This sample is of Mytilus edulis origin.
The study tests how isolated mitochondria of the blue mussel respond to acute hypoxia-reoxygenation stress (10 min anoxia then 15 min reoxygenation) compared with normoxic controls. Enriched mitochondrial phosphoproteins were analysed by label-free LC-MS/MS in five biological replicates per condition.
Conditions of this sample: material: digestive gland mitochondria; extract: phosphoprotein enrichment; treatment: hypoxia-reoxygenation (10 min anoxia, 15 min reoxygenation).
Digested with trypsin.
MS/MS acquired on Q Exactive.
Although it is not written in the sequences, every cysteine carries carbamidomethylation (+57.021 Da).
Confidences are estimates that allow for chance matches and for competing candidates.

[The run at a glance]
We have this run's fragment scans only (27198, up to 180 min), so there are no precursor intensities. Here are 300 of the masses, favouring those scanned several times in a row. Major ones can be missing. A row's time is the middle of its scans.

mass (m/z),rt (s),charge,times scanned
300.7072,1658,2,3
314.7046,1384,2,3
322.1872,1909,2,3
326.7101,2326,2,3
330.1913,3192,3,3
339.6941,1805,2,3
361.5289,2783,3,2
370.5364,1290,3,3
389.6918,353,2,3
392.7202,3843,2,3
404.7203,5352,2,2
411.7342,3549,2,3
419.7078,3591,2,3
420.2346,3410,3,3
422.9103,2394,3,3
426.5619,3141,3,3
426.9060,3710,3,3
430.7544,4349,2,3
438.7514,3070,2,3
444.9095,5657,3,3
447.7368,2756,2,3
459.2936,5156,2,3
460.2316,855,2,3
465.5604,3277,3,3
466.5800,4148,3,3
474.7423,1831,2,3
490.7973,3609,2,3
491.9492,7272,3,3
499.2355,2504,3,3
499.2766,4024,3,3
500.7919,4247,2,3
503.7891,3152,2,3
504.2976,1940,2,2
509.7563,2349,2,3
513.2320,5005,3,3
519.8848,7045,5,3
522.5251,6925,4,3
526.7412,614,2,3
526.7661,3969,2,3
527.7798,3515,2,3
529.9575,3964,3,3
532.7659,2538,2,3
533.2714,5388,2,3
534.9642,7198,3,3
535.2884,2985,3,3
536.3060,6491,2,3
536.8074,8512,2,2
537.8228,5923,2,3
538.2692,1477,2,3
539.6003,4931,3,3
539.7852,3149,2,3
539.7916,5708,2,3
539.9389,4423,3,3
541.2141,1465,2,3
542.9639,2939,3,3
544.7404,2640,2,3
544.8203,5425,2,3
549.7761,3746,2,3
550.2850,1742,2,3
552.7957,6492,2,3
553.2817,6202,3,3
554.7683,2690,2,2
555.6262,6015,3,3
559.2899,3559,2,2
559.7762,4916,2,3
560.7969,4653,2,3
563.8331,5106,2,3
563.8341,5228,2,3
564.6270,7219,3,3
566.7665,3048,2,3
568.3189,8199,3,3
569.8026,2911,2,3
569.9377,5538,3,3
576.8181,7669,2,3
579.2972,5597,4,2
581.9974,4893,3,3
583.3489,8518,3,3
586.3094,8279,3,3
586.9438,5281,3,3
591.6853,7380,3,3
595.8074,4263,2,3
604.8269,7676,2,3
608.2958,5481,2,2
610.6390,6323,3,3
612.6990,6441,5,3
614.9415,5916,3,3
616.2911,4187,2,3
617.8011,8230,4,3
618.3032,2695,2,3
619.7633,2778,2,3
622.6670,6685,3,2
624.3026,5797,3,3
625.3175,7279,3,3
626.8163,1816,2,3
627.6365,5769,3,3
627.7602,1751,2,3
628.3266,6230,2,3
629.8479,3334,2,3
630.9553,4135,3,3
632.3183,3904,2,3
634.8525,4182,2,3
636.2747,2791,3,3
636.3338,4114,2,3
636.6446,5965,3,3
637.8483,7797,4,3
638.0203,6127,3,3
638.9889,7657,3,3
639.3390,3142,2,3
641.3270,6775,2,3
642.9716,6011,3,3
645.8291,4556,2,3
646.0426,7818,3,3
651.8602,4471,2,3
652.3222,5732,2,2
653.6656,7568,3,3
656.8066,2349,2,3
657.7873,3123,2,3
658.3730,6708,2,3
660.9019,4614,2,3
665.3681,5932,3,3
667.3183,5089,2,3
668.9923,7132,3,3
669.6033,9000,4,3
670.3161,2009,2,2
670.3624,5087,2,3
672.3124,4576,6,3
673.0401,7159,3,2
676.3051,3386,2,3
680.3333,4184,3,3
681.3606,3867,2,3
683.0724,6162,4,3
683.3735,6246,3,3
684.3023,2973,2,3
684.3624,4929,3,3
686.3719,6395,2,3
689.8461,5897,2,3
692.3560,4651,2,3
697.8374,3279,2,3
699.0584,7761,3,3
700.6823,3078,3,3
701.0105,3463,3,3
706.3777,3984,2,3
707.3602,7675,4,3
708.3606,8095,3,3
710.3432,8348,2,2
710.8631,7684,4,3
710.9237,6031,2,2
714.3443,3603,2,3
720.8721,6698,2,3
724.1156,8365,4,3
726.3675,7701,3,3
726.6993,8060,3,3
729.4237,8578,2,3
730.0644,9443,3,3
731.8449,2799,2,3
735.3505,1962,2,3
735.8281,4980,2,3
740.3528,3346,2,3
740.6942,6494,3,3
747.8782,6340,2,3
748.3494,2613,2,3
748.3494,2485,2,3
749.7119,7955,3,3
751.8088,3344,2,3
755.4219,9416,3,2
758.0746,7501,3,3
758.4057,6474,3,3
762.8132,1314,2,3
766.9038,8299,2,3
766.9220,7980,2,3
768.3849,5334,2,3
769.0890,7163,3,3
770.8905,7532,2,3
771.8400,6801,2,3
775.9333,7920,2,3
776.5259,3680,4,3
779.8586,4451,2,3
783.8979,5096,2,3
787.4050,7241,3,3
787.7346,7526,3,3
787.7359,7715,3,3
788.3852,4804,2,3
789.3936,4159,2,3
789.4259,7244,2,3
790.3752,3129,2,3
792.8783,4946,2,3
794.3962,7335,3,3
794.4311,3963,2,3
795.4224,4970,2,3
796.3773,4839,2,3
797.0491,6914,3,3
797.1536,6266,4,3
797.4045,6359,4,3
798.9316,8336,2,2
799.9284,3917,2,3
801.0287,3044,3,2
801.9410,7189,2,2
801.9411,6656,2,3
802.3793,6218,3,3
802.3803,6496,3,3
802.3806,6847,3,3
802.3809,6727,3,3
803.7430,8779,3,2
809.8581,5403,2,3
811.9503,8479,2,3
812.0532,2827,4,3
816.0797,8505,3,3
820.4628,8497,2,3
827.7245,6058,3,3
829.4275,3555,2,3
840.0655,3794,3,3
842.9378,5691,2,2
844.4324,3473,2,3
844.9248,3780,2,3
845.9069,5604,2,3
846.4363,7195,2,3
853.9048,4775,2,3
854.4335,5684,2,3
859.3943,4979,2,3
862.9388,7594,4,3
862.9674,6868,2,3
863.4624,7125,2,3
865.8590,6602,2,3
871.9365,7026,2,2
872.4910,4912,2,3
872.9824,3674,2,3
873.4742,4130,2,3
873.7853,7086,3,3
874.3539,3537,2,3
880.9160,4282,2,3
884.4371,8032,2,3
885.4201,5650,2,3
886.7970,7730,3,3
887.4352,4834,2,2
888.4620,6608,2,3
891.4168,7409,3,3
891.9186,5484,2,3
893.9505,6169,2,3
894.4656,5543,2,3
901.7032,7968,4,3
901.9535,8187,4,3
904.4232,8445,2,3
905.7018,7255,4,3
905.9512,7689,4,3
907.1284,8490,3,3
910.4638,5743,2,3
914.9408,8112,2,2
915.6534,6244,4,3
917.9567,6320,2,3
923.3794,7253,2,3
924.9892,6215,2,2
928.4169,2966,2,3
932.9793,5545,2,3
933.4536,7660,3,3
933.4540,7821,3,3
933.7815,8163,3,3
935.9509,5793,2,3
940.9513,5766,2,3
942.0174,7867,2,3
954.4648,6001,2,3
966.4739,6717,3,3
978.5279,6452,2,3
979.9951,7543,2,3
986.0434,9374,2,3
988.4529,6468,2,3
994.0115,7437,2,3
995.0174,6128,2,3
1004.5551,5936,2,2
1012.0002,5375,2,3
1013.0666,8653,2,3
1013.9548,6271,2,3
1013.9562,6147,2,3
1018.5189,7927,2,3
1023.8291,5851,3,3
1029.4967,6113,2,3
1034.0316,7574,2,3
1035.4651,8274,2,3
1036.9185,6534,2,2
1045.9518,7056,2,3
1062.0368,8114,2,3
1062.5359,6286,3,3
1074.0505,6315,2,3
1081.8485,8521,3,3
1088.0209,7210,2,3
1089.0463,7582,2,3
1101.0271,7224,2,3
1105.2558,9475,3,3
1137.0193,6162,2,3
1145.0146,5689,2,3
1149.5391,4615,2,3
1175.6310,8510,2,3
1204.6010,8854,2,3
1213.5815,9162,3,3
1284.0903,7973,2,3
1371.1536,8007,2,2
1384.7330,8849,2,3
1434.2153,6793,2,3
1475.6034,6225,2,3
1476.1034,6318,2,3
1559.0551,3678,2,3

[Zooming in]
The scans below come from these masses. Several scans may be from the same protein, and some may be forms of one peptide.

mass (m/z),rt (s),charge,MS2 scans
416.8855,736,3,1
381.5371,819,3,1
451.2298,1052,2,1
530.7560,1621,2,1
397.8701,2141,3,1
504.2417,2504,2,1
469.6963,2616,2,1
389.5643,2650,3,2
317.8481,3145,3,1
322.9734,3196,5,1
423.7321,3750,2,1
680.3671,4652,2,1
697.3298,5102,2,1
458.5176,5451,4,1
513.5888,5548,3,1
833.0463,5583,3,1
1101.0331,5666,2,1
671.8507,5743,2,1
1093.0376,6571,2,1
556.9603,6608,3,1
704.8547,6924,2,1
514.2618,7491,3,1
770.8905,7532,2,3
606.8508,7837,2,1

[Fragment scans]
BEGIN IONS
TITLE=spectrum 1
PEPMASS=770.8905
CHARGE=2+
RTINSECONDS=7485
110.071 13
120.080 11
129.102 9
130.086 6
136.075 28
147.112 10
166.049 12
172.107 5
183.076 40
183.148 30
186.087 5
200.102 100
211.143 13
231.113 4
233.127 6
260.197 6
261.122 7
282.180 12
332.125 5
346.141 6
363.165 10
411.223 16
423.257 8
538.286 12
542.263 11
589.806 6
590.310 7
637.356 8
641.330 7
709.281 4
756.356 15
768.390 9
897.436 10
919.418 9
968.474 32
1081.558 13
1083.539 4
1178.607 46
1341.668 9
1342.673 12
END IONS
Fragment annotation: y1 +K = 147.112 | y2 +L = 260.197 | y3 +Y = 423.257 | y4 +D = 538.286 | y5 +V = 637.356 | y6 +M = 768.390 | y7 +E = 897.436 | y8 +A = 968.474 | y9 +I = 1081.558 | y10 +P = 1178.607 | y10(2+) = 589.806 | y11 +Y = 1341.668 | b2 +AQ = 200.102 | b3 +Y = 363.165 | y1-H2O = 129.102 | y1-NH3 = 130.086 | b2-NH3 = 183.076 | b3-NH3 = 346.141 | b7-NH3 = 756.356 | a2 = 172.107 | internal-PI-CO = 183.148 | internal-PI = 211.143 | internal-YP-CO = 233.127 | internal-YP = 261.122 | internal-PIA = 282.180 | internal-AEM = 332.125 | internal-PIAE = 411.223 | internal-PIAEM = 542.263 | internal-PIAEMV = 641.330 | Y immonium = 136.075 | y10(2+) 13C = 590.310 | y11 13C = 1342.673
Assignment: AQYPIAEMVDYLK [very high, 99%]
Protein: proton-translocating NAD(P)(+) transhydrogenase (MEDL_67650, A0A8S3VGK0)

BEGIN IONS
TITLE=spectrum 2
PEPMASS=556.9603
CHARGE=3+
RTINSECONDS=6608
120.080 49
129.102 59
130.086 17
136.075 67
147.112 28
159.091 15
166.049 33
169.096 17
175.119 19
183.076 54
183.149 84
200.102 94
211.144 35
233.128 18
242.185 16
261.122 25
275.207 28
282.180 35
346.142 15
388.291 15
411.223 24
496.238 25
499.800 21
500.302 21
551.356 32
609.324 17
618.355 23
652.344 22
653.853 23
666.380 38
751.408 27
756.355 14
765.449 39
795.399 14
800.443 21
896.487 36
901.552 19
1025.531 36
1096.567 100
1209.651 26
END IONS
Relative to scan 1, this peptide measures about 128.09 Da heavier. Shared peaks include scan 1's b2 and y1. Moved by the same mass: scan 1's y2 to 388.291 (y3 here), y3 to 551.356 (y4 here), y4 to 666.380 (y5 here), y5 to 765.449 (y6 here), y6 to 896.487 (y7 here).
Fragment annotation: y1 +K = 147.112 | y2 +K = 275.207 | y3 +L = 388.291 | y4 +Y = 551.356 | y5 +D = 666.380 | y6 +V = 765.449 | y7 +M = 896.487 | y8 +E = 1025.531 | y9 +A = 1096.567 | y10 +I = 1209.651 | y11(2+) +P = 653.853 | b2 +AQ = 200.102 | y1-H2O = 129.102 | y1-NH3 = 130.086 | b2-NH3 = 183.076 | b3-NH3 = 346.142 | b7-NH3 = 756.355 | internal-PI-CO = 183.149 | internal-PI = 211.144 | internal-YP-CO = 233.128 | internal-LK = 242.185 | internal-YP = 261.122 | internal-PIA = 282.180 | internal-PIAE = 411.223 | Y immonium = 136.075
Assignment: AQYPIAEMVDYLKK [very high, 99%]
Protein: proton-translocating NAD(P)(+) transhydrogenase (MEDL_67650, A0A8S3VGK0)

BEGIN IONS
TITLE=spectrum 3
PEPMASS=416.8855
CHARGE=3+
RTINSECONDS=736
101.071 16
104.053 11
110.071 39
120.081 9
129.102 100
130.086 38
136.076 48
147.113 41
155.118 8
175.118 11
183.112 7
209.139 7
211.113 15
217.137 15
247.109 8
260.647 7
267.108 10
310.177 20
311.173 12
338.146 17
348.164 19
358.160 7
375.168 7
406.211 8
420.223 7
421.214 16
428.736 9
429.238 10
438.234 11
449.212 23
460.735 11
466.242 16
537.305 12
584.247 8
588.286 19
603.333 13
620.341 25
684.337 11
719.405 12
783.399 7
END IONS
Fragment annotation: y1 +K = 147.113 | y2 +Y = 310.177 | y3 +Q = 438.234 | y4 +V = 537.305 | y5 +M[Oxidation] = 684.337 | y6 +V = 783.399 | y7(2+) +H = 460.735 | b4 = 466.242 | b7(2+) +VM[Oxidation]V = 406.211 | y1-H2O = 129.102 | y1-NH3 = 130.086 | y3-H2O = 420.223 | y3-NH3 = 421.214 | y4-NH3(2+) = 260.647 | y5-CH4SO = 620.341 | y6-CH4SO = 719.405 | y7-CH4SO(2+) = 428.736 | b2-NH3 = 183.112 | b3-H2O = 311.173 | b4-NH3 = 449.212 | b6-NH3(2+) = 348.164 | internal-VM[Oxidation] = 247.109 | internal-EH = 267.108 | internal-AEH = 338.146 | internal-M[Oxidation]VQ = 375.168 | Q immonium = 101.071 | M immonium = 104.053 | H immonium = 110.071 | Y immonium = 136.076 | y7-CH4SO(2+) 13C = 429.238
Assignment: KAEHVM[Oxidation]VQYK [very high, 99%]
Protein: UspA domain-containing protein (MEDL_40570, A0A8S3TEA9)

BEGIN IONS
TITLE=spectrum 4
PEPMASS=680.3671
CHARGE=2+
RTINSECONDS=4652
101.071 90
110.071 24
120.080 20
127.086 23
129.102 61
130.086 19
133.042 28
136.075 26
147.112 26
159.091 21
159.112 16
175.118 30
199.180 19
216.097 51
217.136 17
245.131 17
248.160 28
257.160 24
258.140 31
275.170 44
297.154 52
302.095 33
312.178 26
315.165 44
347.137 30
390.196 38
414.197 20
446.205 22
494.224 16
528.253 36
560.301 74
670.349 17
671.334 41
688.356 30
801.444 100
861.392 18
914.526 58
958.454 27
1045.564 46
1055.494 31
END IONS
Fragment annotation: y1 +K = 147.112 | y2 +Q = 275.170 | y3 +D = 390.196 | y5 +GL = 560.301 | y6 +Q = 688.356 | y7 +I = 801.444 | y8 +I = 914.526 | y9 +M = 1045.564 | b3 +VSQ = 315.165 | b4 +M = 446.205 | y1-H2O = 129.102 | y1-NH3 = 130.086 | y2-H2O = 257.160 | y6-H2O = 670.349 | y6-NH3 = 671.334 | b3-H2O = 297.154 | a2 = 159.112 | internal-SQ = 216.097 | internal-MI-CO = 217.136 | internal-MI = 245.131 | internal-SQM = 347.137 | internal-QGLD = 414.197 | Q immonium = 101.071
Assignment: VSQMIIQGLDQK [very high, 99%]
Protein: SEC63 (MEDL_59990, A0A8S3V030)

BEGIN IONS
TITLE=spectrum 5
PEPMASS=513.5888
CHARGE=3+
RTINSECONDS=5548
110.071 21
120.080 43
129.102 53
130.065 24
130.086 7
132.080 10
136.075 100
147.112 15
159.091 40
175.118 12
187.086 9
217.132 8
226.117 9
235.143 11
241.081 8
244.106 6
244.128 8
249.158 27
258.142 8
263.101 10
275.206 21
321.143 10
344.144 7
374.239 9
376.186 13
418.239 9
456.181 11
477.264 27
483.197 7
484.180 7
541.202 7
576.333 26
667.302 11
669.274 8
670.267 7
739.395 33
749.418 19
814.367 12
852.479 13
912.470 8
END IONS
Fragment annotation: y1 +K = 147.112 | y2 +K = 275.206 | y4 +SD = 477.264 | y5 +V = 576.333 | y6 +Y = 739.395 | y7 +L = 852.479 | y1-H2O = 129.102 | y1-NH3 = 130.086 | b2-NH3 = 241.081 | b4-H2O = 483.197 | b4-NH3 = 484.180 | b5-H2O = 669.274 | internal-GW = 244.106 | internal-DK = 244.128 | Y immonium = 136.075 | W immonium = 159.091
Assignment: QEGWWLYVSDKK [high, 90%]
Protein: SEC63 (MEDL_59990, A0A8S3V030)

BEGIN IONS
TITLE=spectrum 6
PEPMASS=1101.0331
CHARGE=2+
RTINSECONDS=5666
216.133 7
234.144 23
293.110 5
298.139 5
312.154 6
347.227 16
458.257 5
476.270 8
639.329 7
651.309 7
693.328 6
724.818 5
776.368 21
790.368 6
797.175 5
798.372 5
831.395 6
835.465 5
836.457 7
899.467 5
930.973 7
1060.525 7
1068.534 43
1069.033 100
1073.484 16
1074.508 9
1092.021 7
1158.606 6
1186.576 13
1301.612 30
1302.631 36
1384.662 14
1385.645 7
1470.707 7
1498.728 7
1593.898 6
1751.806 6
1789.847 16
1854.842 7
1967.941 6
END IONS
Fragment annotation: y2 +SK = 234.144 | y3 +L = 347.227 | y4 +E = 476.270 | y5 +Y = 639.329 | y7 +M[Oxidation]L = 899.467 | b7 = 776.368 | b10 +PAE = 1073.484 | b11 +I = 1186.576 | b12 +D = 1301.612 | b12(2+) = 651.309 | b13(2+) +M[Oxidation] = 724.818 | y2-H2O = 216.133 | y4-H2O = 458.257 | precursor-CH4SO(2+) = 1068.534 | precursor-NH3(2+) = 1092.021 | internal-PAE = 298.139 | precursor-CH4SO(2+) 13C = 1069.033
Assignment: FETGNARPAEIDM[Oxidation]LYELSK selected as M+1 [very high, 99%]
Protein: NADH dehydrogenase [ubiquinone] flavoprotein 1, mitochondrial (MEDL_44865, A0A8S3TEM8)

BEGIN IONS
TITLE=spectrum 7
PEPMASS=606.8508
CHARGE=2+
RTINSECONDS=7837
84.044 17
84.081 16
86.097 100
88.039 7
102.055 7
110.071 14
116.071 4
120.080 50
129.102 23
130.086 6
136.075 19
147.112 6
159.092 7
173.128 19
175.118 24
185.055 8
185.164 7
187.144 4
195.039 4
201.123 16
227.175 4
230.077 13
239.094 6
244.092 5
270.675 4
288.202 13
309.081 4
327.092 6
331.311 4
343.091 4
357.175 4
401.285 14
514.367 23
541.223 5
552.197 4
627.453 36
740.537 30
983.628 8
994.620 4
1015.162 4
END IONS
Fragment annotation: y1 +R = 175.118 | y2 +L = 288.202 | y3 +L = 401.285 | y4 +L = 514.367 | y5 +L = 627.453 | y6 +L = 740.537 | y8 +NE = 983.628 | b2 +DN = 230.077 | b3-NH3 = 327.092 | a1 = 88.039 | internal-LL = 227.175 | internal-NE = 244.092 | internal-NEL = 357.175 | E-H2O immonium = 84.044 | L/I immonium = 86.097 | E immonium = 102.055
Assignment: DNNELLLLLR [very high, 99%]
Protein: GTPase-activating protein and VPS9 domain-containing protein 1 (MEDL_68692, A0A8S3VPZ6)

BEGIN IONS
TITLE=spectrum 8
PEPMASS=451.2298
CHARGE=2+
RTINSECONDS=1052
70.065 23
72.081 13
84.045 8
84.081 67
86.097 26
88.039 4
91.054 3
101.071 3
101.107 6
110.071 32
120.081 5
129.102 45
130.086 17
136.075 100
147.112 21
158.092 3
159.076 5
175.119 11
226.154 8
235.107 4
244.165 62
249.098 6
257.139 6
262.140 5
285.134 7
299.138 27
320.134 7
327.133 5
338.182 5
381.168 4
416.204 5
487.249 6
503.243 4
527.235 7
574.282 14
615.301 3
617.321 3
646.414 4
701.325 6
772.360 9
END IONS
Fragment annotation: y1 +K = 147.112 | y2 +D = 262.140 | y5 +NQL = 617.321 | b2 +HF = 285.134 | b4 +NQ = 527.235 | y1-H2O = 129.102 | y1-NH3 = 130.086 | b3-H2O = 381.168 | a2 = 257.139 | Q-NH3 immonium = 84.045 | K-NH3 immonium = 84.081 | L/I immonium = 86.097 | D immonium = 88.039 | Q immonium = 101.071 | K immonium = 101.107 | H immonium = 110.071 | F immonium = 120.081
Assignment: HFNQLDK [very high, 99%]
Protein: Solute carrier family 12 member 9 (MEDL_60315, A0A8S3UWA3)

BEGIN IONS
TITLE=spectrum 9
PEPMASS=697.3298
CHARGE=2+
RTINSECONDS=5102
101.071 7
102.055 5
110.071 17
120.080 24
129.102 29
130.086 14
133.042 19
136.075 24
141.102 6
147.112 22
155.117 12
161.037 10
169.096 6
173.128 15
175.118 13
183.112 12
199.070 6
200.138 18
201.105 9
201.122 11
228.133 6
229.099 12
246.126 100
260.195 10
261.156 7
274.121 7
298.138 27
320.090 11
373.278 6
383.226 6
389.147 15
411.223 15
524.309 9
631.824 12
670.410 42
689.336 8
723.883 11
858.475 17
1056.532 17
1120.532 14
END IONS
Fragment annotation: y1 +K = 147.112 | y2 +L = 260.195 | y3 +I = 373.278 | y6 +PAE = 670.410 | y8 +GM = 858.475 | y10 +DM[Oxidation] = 1120.532 | b2 +CI = 274.121 | b3 +D = 389.147 | y1-H2O = 129.102 | y1-NH3 = 130.086 | y10-CH4SO = 1056.532 | a1 = 133.042 | a2 = 246.126 | internal-PA-CO = 141.102 | internal-PA = 169.096 | internal-MP-CO = 201.105 | internal-MP = 229.099 | internal-PAE = 298.138 | internal-DM[Oxidation]G = 320.090 | internal-PAEI = 411.223 | internal-PAEIL = 524.309 | E immonium = 102.055
Assignment: CIDM[Oxidation]GMPAEILK [high, 95%]
Protein: UspA domain-containing protein (MEDL_40570, A0A8S3TEA9)

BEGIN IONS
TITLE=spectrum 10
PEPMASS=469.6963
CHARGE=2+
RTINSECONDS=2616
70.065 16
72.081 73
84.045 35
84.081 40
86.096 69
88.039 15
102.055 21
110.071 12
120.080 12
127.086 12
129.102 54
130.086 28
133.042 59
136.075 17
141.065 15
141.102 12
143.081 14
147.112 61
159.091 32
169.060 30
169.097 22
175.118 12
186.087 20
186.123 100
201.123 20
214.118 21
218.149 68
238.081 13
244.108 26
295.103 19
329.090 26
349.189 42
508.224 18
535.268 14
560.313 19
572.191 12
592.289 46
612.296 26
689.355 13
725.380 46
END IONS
Fragment annotation: y1 +K = 147.112 | y2 +A = 218.149 | y3 +M = 349.189 | y4 +W = 535.268 | y5 +G = 592.289 | y1-H2O = 129.102 | y1-NH3 = 130.086 | y2-NH3 = 201.123 | b2-H2O = 169.060 | b3-H2O = 329.090 | b5-H2O = 572.191 | a1 = 102.055 | E-H2O immonium = 84.045 | K-NH3 immonium = 84.081 | C(cam) immonium = 133.042 | W immonium = 159.091
Assignment: EGCGWMAK [very high, 99%]
Protein: NADH dehydrogenase [ubiquinone] flavoprotein 1, mitochondrial (MEDL_44865, A0A8S3TEM8)

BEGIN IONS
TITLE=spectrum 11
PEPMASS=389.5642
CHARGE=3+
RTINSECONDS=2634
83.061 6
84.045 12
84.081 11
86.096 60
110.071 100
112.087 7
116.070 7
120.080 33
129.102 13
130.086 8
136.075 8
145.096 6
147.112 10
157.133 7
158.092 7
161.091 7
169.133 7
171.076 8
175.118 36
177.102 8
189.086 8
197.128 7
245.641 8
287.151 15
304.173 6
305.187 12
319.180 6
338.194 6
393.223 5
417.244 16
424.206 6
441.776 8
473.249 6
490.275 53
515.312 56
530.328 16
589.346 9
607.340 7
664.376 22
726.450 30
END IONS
Fragment annotation: y1 +R = 175.118 | y3 +LE = 417.244 | y4 +I = 530.328 | y6 +PV = 726.450 | y7(2+) +R = 441.776 | y8(2+) +F = 515.312 | b5(2+) = 319.180 | y1-NH3 = 158.092 | b3-NH3 = 424.206 | internal-PV-CO = 169.133 | internal-PV = 197.128 | internal-FR = 304.173 | E-H2O immonium = 84.045 | L/I immonium = 86.096 | H immonium = 110.071 | R-NH3 immonium = 112.087 | F immonium = 120.080
Assignment: HFRPVILER [very high, 99%]
Protein: NADH dehydrogenase [ubiquinone] flavoprotein 1, mitochondrial (MEDL_44865, A0A8S3TEM8)

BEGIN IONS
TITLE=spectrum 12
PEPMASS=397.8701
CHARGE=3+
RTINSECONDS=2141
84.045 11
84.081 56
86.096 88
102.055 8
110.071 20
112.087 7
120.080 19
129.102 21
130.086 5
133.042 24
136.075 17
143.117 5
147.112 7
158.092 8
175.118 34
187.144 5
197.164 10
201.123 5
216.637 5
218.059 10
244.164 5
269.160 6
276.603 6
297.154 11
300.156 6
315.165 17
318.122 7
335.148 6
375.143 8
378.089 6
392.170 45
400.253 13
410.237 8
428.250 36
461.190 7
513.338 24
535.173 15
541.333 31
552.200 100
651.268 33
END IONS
Fragment annotation: y1 +R = 175.118 | y2 +C = 335.148 | y3 +G = 392.170 | y4 +C = 552.200 | y4(2+) = 276.603 | y5 +V = 651.268 | b3 +KAD = 315.165 | b4 +L = 428.250 | b5 +I = 541.333 | y1-NH3 = 158.092 | y2-NH3 = 318.122 | y3-NH3 = 375.143 | y4-NH3 = 535.173 | b3-H2O = 297.154 | b4-H2O = 410.237 | a4 = 400.253 | a5 = 513.338 | internal-CG = 218.059 | internal-ADL = 300.156 | internal-CGC = 378.089 | K-NH3 immonium = 84.081 | L/I immonium = 86.096 | R-NH3 immonium = 112.087 | C(cam) immonium = 133.042
Assignment: KADLIVCGCR [very high, 99%]
Protein: UspA domain-containing protein (MEDL_40570, A0A8S3TEA9)

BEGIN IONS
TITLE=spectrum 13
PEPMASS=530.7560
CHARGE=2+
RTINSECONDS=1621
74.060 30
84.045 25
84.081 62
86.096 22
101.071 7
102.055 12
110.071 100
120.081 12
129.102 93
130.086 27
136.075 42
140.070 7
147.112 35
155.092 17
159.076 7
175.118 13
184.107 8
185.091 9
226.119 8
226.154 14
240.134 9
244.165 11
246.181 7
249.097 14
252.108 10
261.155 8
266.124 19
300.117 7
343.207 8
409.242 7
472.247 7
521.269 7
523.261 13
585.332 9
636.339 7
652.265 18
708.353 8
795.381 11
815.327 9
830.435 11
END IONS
Fragment annotation: y1 +K = 147.112 | y2 +V = 246.181 | y3 +Y = 409.242 | y6 +PSD = 708.353 | y7 +S = 795.381 | b2 +HQ = 266.124 | b6 = 652.265 | b7 +Y = 815.327 | y1-H2O = 129.102 | y1-NH3 = 130.086 | b2-NH3 = 249.097 | internal-PSD = 300.117 | Q-NH3 immonium = 84.045 | K-NH3 immonium = 84.081 | Q immonium = 101.071 | H immonium = 110.071 | Y immonium = 136.075
Assignment: HQSPSDYVK [very high, 99%]
Protein: Solute carrier family 12 member 9 (MEDL_60315, A0A8S3UWA3)

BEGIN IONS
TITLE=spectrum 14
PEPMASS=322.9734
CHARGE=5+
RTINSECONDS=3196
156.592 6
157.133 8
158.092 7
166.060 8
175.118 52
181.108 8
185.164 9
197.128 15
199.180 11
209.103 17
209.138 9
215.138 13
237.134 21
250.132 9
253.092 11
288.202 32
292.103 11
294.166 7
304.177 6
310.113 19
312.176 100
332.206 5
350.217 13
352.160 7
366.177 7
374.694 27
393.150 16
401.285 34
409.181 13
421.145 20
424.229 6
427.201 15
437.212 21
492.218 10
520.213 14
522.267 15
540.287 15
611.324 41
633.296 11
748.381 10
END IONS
Fragment annotation: y1 +R = 175.118 | y2 +H = 312.176 | y2(2+) = 156.592 | y3 +D = 427.201 | y4 +I = 540.287 | y5 +A = 611.324 | y6 +H = 748.381 | y6(2+) = 374.694 | y6(3+) = 250.132 | y7(2+) +V = 424.229 | y1-NH3 = 158.092 | y2-H2O = 294.166 | y6-NH3(2+) = 366.177 | b4-H2O = 421.145 | b5-H2O = 520.213 | b6-H2O = 633.296 | internal-HA-CO = 181.108 | internal-HA = 209.103 | internal-HV-CO = 209.138 | internal-HV = 237.134 | internal-DH = 253.092 | internal-GDH = 310.113 | internal-HVL = 350.217 | internal-DHV = 352.160 | internal-GDHV = 409.181 | internal-HAID = 437.212
Assignment: EGDHVLLVHAIDHR [very high, 99%]
Protein: UspA domain-containing protein (MEDL_40570, A0A8S3TEA9)

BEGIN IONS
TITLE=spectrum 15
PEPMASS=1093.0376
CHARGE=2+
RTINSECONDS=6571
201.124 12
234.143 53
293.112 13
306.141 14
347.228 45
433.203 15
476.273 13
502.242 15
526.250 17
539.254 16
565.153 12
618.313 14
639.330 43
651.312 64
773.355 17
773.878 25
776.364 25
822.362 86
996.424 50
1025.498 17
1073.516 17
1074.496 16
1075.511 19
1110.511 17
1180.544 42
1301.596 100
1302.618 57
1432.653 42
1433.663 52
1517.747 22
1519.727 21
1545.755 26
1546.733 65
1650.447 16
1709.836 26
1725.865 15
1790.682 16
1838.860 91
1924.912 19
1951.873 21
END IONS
Fragment annotation: y2 +SK = 234.143 | y3 +L = 347.228 | y4 +E = 476.273 | y5 +Y = 639.330 | b7 = 776.364 | b10 +PAE = 1073.516 | b12 +ID = 1301.596 | b12(2+) = 651.312 | b13 +M = 1432.653 | b14 +L = 1545.755 | a14 = 1517.747 | internal-PAEID = 526.250 | b13 13C = 1433.663
Assignment: FETGNARPAEIDMLYELSK selected as M+1 [high, 90%]
Protein: NADH dehydrogenase [ubiquinone] flavoprotein 1, mitochondrial (MEDL_44865, A0A8S3TEM8)

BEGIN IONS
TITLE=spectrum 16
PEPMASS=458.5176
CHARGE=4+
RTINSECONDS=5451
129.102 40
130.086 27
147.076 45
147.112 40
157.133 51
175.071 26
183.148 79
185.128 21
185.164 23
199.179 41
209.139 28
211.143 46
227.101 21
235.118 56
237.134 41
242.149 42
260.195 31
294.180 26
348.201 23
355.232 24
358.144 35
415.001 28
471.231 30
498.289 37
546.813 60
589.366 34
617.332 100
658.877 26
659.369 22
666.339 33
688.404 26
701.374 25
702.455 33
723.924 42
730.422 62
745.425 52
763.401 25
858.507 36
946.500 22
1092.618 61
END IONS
Fragment annotation: y1 +K = 147.112 | y2 +L = 260.195 | y5 +PEM = 617.332 | y6 +K = 745.425 | y7 +I = 858.507 | y9 +PH = 1092.618 | y9(2+) = 546.813 | y12(2+) +LQL = 723.924 | y14(4+) +PL = 415.001 | b2 +SS = 175.071 | b5 +PLL = 498.289 | y1-H2O = 129.102 | y1-NH3 = 130.086 | a2 = 147.076 | internal-LPH = 348.201 | internal-LLQ = 355.232 | internal-PEM = 358.144
Assignment: SSPLLQLPHIKPEMLK [very high, 99%]
Protein: SEC63 (MEDL_59990, A0A8S3V030)

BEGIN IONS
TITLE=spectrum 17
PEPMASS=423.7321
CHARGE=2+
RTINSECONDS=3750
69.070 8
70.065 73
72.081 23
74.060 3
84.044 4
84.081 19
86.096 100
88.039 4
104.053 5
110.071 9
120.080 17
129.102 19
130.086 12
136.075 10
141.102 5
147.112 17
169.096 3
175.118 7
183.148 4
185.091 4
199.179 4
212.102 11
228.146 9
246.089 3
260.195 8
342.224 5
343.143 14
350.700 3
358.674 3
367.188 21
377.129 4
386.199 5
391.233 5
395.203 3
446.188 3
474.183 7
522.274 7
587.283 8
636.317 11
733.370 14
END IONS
Fragment annotation: y1 +K = 147.112 | y2 +L = 260.195 | y3 +M = 391.233 | y4 +M = 522.274 | y5 +N = 636.317 | y6 +P = 733.370 | y6(2+) = 367.188 | y1-H2O = 129.102 | y1-NH3 = 130.086 | y6-NH3(2+) = 358.674 | a2 = 183.148 | internal-PN = 212.102 | internal-NM = 246.089 | internal-PNM = 343.143 | internal-NMM = 377.129 | internal-PNMM = 474.183 | P immonium = 70.065 | K-NH3 immonium = 84.081 | L/I immonium = 86.096 | M immonium = 104.053
Assignment: IPNMMLK [very high, 99%]
Protein: SEC63 (MEDL_59990, A0A8S3V030)

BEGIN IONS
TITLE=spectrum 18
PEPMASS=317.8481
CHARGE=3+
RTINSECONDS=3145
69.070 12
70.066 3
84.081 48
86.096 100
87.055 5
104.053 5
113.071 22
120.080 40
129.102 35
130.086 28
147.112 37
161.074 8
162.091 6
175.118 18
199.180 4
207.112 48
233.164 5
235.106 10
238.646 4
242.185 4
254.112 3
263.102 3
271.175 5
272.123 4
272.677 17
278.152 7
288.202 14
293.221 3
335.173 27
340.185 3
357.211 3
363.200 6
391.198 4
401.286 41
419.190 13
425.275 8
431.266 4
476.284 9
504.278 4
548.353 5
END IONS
Fragment annotation: y1 +K = 147.112 | y2 +M = 278.152 | y3 +G = 335.173 | b2 +IK = 242.185 | b3 +D = 357.211 | b4 +F = 504.278 | y1-H2O = 129.102 | y1-NH3 = 130.086 | b3-NH3 = 340.185 | a4 = 476.284 | internal-DF-CO = 235.106 | internal-DF = 263.102 | internal-KDF = 391.198 | K-NH3 immonium = 84.081 | L/I immonium = 86.096 | M immonium = 104.053 | F immonium = 120.080
Assignment: IKDFIGMK [very high, 99%]
Protein: SEC63 (MEDL_59990, A0A8S3V030)

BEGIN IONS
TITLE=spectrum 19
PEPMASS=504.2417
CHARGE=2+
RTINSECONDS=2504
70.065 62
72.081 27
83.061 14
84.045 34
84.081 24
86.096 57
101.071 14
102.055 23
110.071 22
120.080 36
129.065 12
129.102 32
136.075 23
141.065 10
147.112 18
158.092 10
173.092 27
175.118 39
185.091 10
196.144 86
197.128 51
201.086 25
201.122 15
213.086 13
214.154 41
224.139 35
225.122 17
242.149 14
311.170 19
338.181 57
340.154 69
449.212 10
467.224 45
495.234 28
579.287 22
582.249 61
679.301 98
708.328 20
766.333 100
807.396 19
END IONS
Fragment annotation: y1 +R = 175.118 | y2 +Y = 338.181 | y3 +E = 467.224 | y4 +D = 582.249 | y5 +P = 679.301 | y5(2+) = 340.154 | y6 +S = 766.333 | b2 +QL = 242.149 | y1-NH3 = 158.092 | y3-H2O = 449.212 | b2-H2O = 224.139 | b2-NH3 = 225.122 | b3-H2O = 311.170 | a1 = 101.071 | a2 = 214.154 | precursor-H2O(2+) = 495.234 | internal-SP = 185.091 | internal-LS = 201.122 | internal-PD = 213.086 | P immonium = 70.065 | E-H2O immonium = 84.045 | L/I immonium = 86.096 | E immonium = 102.055 | Y immonium = 136.075
Assignment: QLSPDEYR [very high, 99%]
Protein: SEC63 (MEDL_59990, A0A8S3V030)

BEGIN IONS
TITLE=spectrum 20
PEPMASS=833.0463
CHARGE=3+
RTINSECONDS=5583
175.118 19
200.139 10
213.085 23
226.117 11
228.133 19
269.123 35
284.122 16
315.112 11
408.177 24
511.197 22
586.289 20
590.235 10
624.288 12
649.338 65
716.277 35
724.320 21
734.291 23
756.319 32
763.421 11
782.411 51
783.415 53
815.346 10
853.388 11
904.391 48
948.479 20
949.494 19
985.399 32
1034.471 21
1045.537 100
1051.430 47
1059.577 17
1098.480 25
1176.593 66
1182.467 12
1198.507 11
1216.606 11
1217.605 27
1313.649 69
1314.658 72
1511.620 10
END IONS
Fragment annotation: y1 +R = 175.118 | y5 = 649.338 | y8 +DAI = 948.479 | y9 +P = 1045.537 | y11 +GN = 1216.606 | y12 +P = 1313.649 | b5 = 590.235 | b7 +GS = 734.291 | b9 +VA = 904.391 | b10 +M[Oxidation] = 1051.430 | b11 +M = 1182.467 | b7-H2O = 716.277 | b8-H2O = 815.346 | b8-H2O(2+) = 408.177 | internal-PD = 213.085 | internal-PGN = 269.123 | internal-PDA = 284.122 | y11 13C = 1217.605 | y12 13C = 1314.658
Assignment: HSMAYGSVAM[Oxidation]MPGNPDAIAQQFR selected as M+2 [high, 90%]
Protein: UspA domain-containing protein (MEDL_40570, A0A8S3TEA9)

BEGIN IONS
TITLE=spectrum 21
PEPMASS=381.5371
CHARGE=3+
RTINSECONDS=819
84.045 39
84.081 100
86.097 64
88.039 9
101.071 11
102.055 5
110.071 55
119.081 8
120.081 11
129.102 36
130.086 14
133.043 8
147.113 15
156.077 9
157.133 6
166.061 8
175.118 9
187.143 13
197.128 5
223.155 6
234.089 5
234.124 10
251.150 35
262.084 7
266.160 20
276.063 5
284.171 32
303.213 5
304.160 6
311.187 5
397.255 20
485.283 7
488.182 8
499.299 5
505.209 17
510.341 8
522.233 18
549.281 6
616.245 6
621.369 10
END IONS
Fragment annotation: y1 +K = 147.113 | y2 +H = 284.171 | y3 +L = 397.255 | y4 +L = 510.341 | b4 = 505.209 | y1-H2O = 129.102 | y1-NH3 = 130.086 | y2-H2O = 266.160 | y5-NH3 = 621.369 | y5-NH3(2+) = 311.187 | b4-NH3 = 488.182 | b5-NH3 = 616.245 | Q-NH3 immonium = 84.045 | K-NH3 immonium = 84.081 | L/I immonium = 86.097 | D immonium = 88.039 | Q immonium = 101.071 | H immonium = 110.071 | C(cam) immonium = 133.043
Assignment: KTCDQLLHK [very high, 99%]
Protein: proton-translocating NAD(P)(+) transhydrogenase (MEDL_67650, A0A8S3VGK0)

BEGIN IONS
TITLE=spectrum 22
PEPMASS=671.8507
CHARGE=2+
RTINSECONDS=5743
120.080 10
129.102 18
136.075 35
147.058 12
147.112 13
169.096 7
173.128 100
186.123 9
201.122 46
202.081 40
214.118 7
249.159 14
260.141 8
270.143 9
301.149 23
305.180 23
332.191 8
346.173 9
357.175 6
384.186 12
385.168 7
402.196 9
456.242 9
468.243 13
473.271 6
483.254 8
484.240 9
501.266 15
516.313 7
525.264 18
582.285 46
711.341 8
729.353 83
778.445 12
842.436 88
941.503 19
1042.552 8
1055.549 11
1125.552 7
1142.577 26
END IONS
Fragment annotation: y1 +K = 147.112 | y3 +GT = 305.180 | y4 +Y = 468.243 | y5 +G = 525.264 | y6 +G = 582.285 | y7 +F = 729.353 | y8 +I = 842.436 | y9 +V = 941.503 | y10 +N = 1055.549 | y11 +S = 1142.577 | b2 +SL = 201.122 | b4 +SN = 402.196 | b5 +V = 501.266 | y1-H2O = 129.102 | y7-H2O = 711.341 | y11-NH3 = 1125.552 | b3-H2O = 270.143 | b4-H2O = 384.186 | b4-NH3 = 385.168 | b5-H2O = 483.254 | b5-NH3 = 484.240 | a2 = 173.128 | a5 = 473.271 | internal-NV-CO = 186.123 | internal-SN = 202.081 | internal-NV = 214.118 | internal-SNV = 301.149 | F immonium = 120.080 | Y immonium = 136.075
Assignment: SLSNVIFGGYGTK [very high, 99%]
Protein: proton-translocating NAD(P)(+) transhydrogenase (MEDL_67650, A0A8S3VGK0)

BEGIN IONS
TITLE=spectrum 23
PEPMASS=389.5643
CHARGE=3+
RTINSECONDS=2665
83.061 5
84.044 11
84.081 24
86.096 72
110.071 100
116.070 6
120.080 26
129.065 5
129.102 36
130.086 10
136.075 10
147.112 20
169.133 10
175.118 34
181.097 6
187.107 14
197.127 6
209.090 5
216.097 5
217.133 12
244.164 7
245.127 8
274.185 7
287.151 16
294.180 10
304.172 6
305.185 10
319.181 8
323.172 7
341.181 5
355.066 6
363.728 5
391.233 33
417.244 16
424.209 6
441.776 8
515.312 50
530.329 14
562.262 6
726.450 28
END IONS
Same precursor as scan 11. Recurring here: that scan's b5(2+), y1, y3, y4, y6, y7(2+) and y8(2+).
Fragment annotation: y1 +R = 175.118 | y3 +LE = 417.244 | y4 +I = 530.329 | y6 +PV = 726.450 | y6(2+) = 363.728 | y7(2+) +R = 441.776 | y8(2+) +F = 515.312 | b5(2+) = 319.181 | b3-NH3 = 424.209 | internal-PV-CO = 169.133 | internal-PV = 197.127 | E-H2O immonium = 84.044 | L/I immonium = 86.096 | H immonium = 110.071 | F immonium = 120.080
Assignment: HFRPVILER [very high, 99%]
Protein: NADH dehydrogenase [ubiquinone] flavoprotein 1, mitochondrial (MEDL_44865, A0A8S3TEM8)

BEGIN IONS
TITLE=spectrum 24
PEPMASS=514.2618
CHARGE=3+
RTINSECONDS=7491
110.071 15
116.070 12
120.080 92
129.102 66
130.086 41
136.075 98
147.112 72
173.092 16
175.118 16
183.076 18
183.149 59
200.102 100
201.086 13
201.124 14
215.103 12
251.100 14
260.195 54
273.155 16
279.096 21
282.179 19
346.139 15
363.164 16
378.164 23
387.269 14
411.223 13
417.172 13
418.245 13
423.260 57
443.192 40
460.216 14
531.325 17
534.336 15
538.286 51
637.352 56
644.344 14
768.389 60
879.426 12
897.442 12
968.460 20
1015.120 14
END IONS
The same neutral mass as scan 1, at another charge and at about the same time. Recurring here: scan 1's y1, y2, y3, y4, y5, y6, y7 and y8.
Fragment annotation: y1 +K = 147.112 | y2 +L = 260.195 | y3 +Y = 423.260 | y4 +D = 538.286 | y5 +V = 637.352 | y6 +M = 768.389 | y7 +E = 897.442 | y8 +A = 968.460 | b2 +AQ = 200.102 | b3 +Y = 363.164 | b4 +P = 460.216 | b6 +IA = 644.344 | y1-H2O = 129.102 | y1-NH3 = 130.086 | y7-H2O = 879.426 | b2-NH3 = 183.076 | b3-NH3 = 346.139 | b4-NH3 = 443.192 | internal-AE-CO = 173.092 | internal-AE = 201.086 | internal-VD = 215.103 | internal-DY-CO = 251.100 | internal-DY = 279.096 | internal-PIA = 282.179 | internal-VDY = 378.164 | internal-PIAE = 411.223 | Y immonium = 136.075
Assignment: AQYPIAEMVDYLK [very high, 99%]
Protein: proton-translocating NAD(P)(+) transhydrogenase (MEDL_67650, A0A8S3VGK0)

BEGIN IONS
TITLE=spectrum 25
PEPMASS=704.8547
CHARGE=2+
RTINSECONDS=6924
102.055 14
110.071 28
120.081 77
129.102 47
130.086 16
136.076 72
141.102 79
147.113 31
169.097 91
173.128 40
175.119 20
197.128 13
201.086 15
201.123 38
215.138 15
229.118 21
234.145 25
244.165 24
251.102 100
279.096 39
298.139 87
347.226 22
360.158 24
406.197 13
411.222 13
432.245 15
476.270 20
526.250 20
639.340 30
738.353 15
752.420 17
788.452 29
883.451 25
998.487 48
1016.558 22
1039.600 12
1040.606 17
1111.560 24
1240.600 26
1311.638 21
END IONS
Fragment annotation: y1 +K = 147.113 | y2 +S = 234.145 | y3 +L = 347.226 | y4 +E = 476.270 | y5 +Y = 639.340 | y6 +L = 752.420 | y7 +M = 883.451 | y8 +D = 998.487 | y9 +I = 1111.560 | y10 +E = 1240.600 | y11 +A = 1311.638 | b2 +PA = 169.097 | b3 +E = 298.139 | b4 +I = 411.222 | b5 +D = 526.250 | y1-H2O = 129.102 | y1-NH3 = 130.086 | a2 = 141.102 | internal-LS-CO = 173.128 | internal-AE = 201.086 | internal-LS = 201.123 | internal-ID = 229.118 | internal-IDM = 360.158 | internal-LYE = 406.197 | E immonium = 102.055 | Y immonium = 136.076
Assignment: PAEIDMLYELSK [very high, 99%]
Protein: NADH dehydrogenase [ubiquinone] flavoprotein 1, mitochondrial (MEDL_44865, A0A8S3TEM8)

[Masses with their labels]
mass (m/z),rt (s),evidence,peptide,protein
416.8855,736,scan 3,KAEHVM[Oxidation]VQYK,UspA domain-containing protein (A0A8S3TEA9)
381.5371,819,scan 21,KTCDQLLHK,proton-translocating NAD(P)(+) transhydrogenase (A0A8S3VGK0)
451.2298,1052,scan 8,HFNQLDK,Solute carrier family 12 member 9 (A0A8S3UWA3)
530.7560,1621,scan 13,HQSPSDYVK,Solute carrier family 12 member 9 (A0A8S3UWA3)
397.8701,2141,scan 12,KADLIVCGCR,UspA domain-containing protein (A0A8S3TEA9)
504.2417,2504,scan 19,QLSPDEYR,SEC63 (A0A8S3V030)
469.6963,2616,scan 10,EGCGWMAK,"NADH dehydrogenase [ubiquinone] flavoprotein 1, mitochondrial (A0A8S3TEM8)"
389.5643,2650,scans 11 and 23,HFRPVILER,"NADH dehydrogenase [ubiquinone] flavoprotein 1, mitochondrial (A0A8S3TEM8)"
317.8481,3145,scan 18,IKDFIGMK,SEC63 (A0A8S3V030)
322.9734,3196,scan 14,EGDHVLLVHAIDHR,UspA domain-containing protein (A0A8S3TEA9)
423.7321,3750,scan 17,IPNMMLK,SEC63 (A0A8S3V030)
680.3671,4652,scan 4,VSQMIIQGLDQK,SEC63 (A0A8S3V030)
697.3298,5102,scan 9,CIDM[Oxidation]GMPAEILK,UspA domain-containing protein (A0A8S3TEA9)
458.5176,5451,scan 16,SSPLLQLPHIKPEMLK,SEC63 (A0A8S3V030)
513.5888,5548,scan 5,QEGWWLYVSDKK,SEC63 (A0A8S3V030)
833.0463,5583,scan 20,HSMAYGSVAM[Oxidation]MPGNPDAIAQQFR selected as M+2,UspA domain-containing protein (A0A8S3TEA9)
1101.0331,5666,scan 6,FETGNARPAEIDM[Oxidation]LYELSK selected as M+1,"NADH dehydrogenase [ubiquinone] flavoprotein 1, mitochondrial (A0A8S3TEM8)"
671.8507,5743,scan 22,SLSNVIFGGYGTK,proton-translocating NAD(P)(+) transhydrogenase (A0A8S3VGK0)
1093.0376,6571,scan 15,FETGNARPAEIDMLYELSK selected as M+1,"NADH dehydrogenase [ubiquinone] flavoprotein 1, mitochondrial (A0A8S3TEM8)"
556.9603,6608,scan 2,AQYPIAEMVDYLKK,proton-translocating NAD(P)(+) transhydrogenase (A0A8S3VGK0)
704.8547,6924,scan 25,PAEIDMLYELSK,"NADH dehydrogenase [ubiquinone] flavoprotein 1, mitochondrial (A0A8S3TEM8)"
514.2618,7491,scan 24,AQYPIAEMVDYLK,proton-translocating NAD(P)(+) transhydrogenase (A0A8S3VGK0)
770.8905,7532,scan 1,AQYPIAEMVDYLK,proton-translocating NAD(P)(+) transhydrogenase (A0A8S3VGK0)
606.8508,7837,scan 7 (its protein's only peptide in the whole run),DNNELLLLLR,GTPase-activating protein and VPS9 domain-containing protein 1 (A0A8S3VPZ6) (rests on one peptide)

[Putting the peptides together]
- Scans 1, 2, 21, 22 and 24: 4 peptides of proton-translocating NAD(P)(+) transhydrogenase (MEDL_67650, A0A8S3VGK0). These scans cover residues 182-194, 239-252 and 335-343 of its 351 residues.
- Scans 3, 9, 12, 14 and 20: 5 peptides of UspA domain-containing protein (MEDL_40570, A0A8S3TEA9). These scans cover residues 36-72, 77-86, 89-100 and 117-126 of its 157 residues.
- Scans 4, 5, 16, 17, 18 and 19: 6 peptides of SEC63 (MEDL_59990, A0A8S3V030). These scans cover residues 239-245, 377-404, 416-423, 433-440 and 659-670 of its 765 residues.
- Scans 6, 10, 11, 15, 23 and 25: 4 peptides of NADH dehydrogenase [ubiquinone] flavoprotein 1, mitochondrial (MEDL_44865, A0A8S3TEM8). These scans cover residues 151-158, 163-181 and 205-213 of its 227 residues.
- Scans 8 and 13: 2 peptides of Solute carrier family 12 member 9 (MEDL_60315, A0A8S3UWA3). These scans cover residues 717-725 and 742-748 of its 852 residues.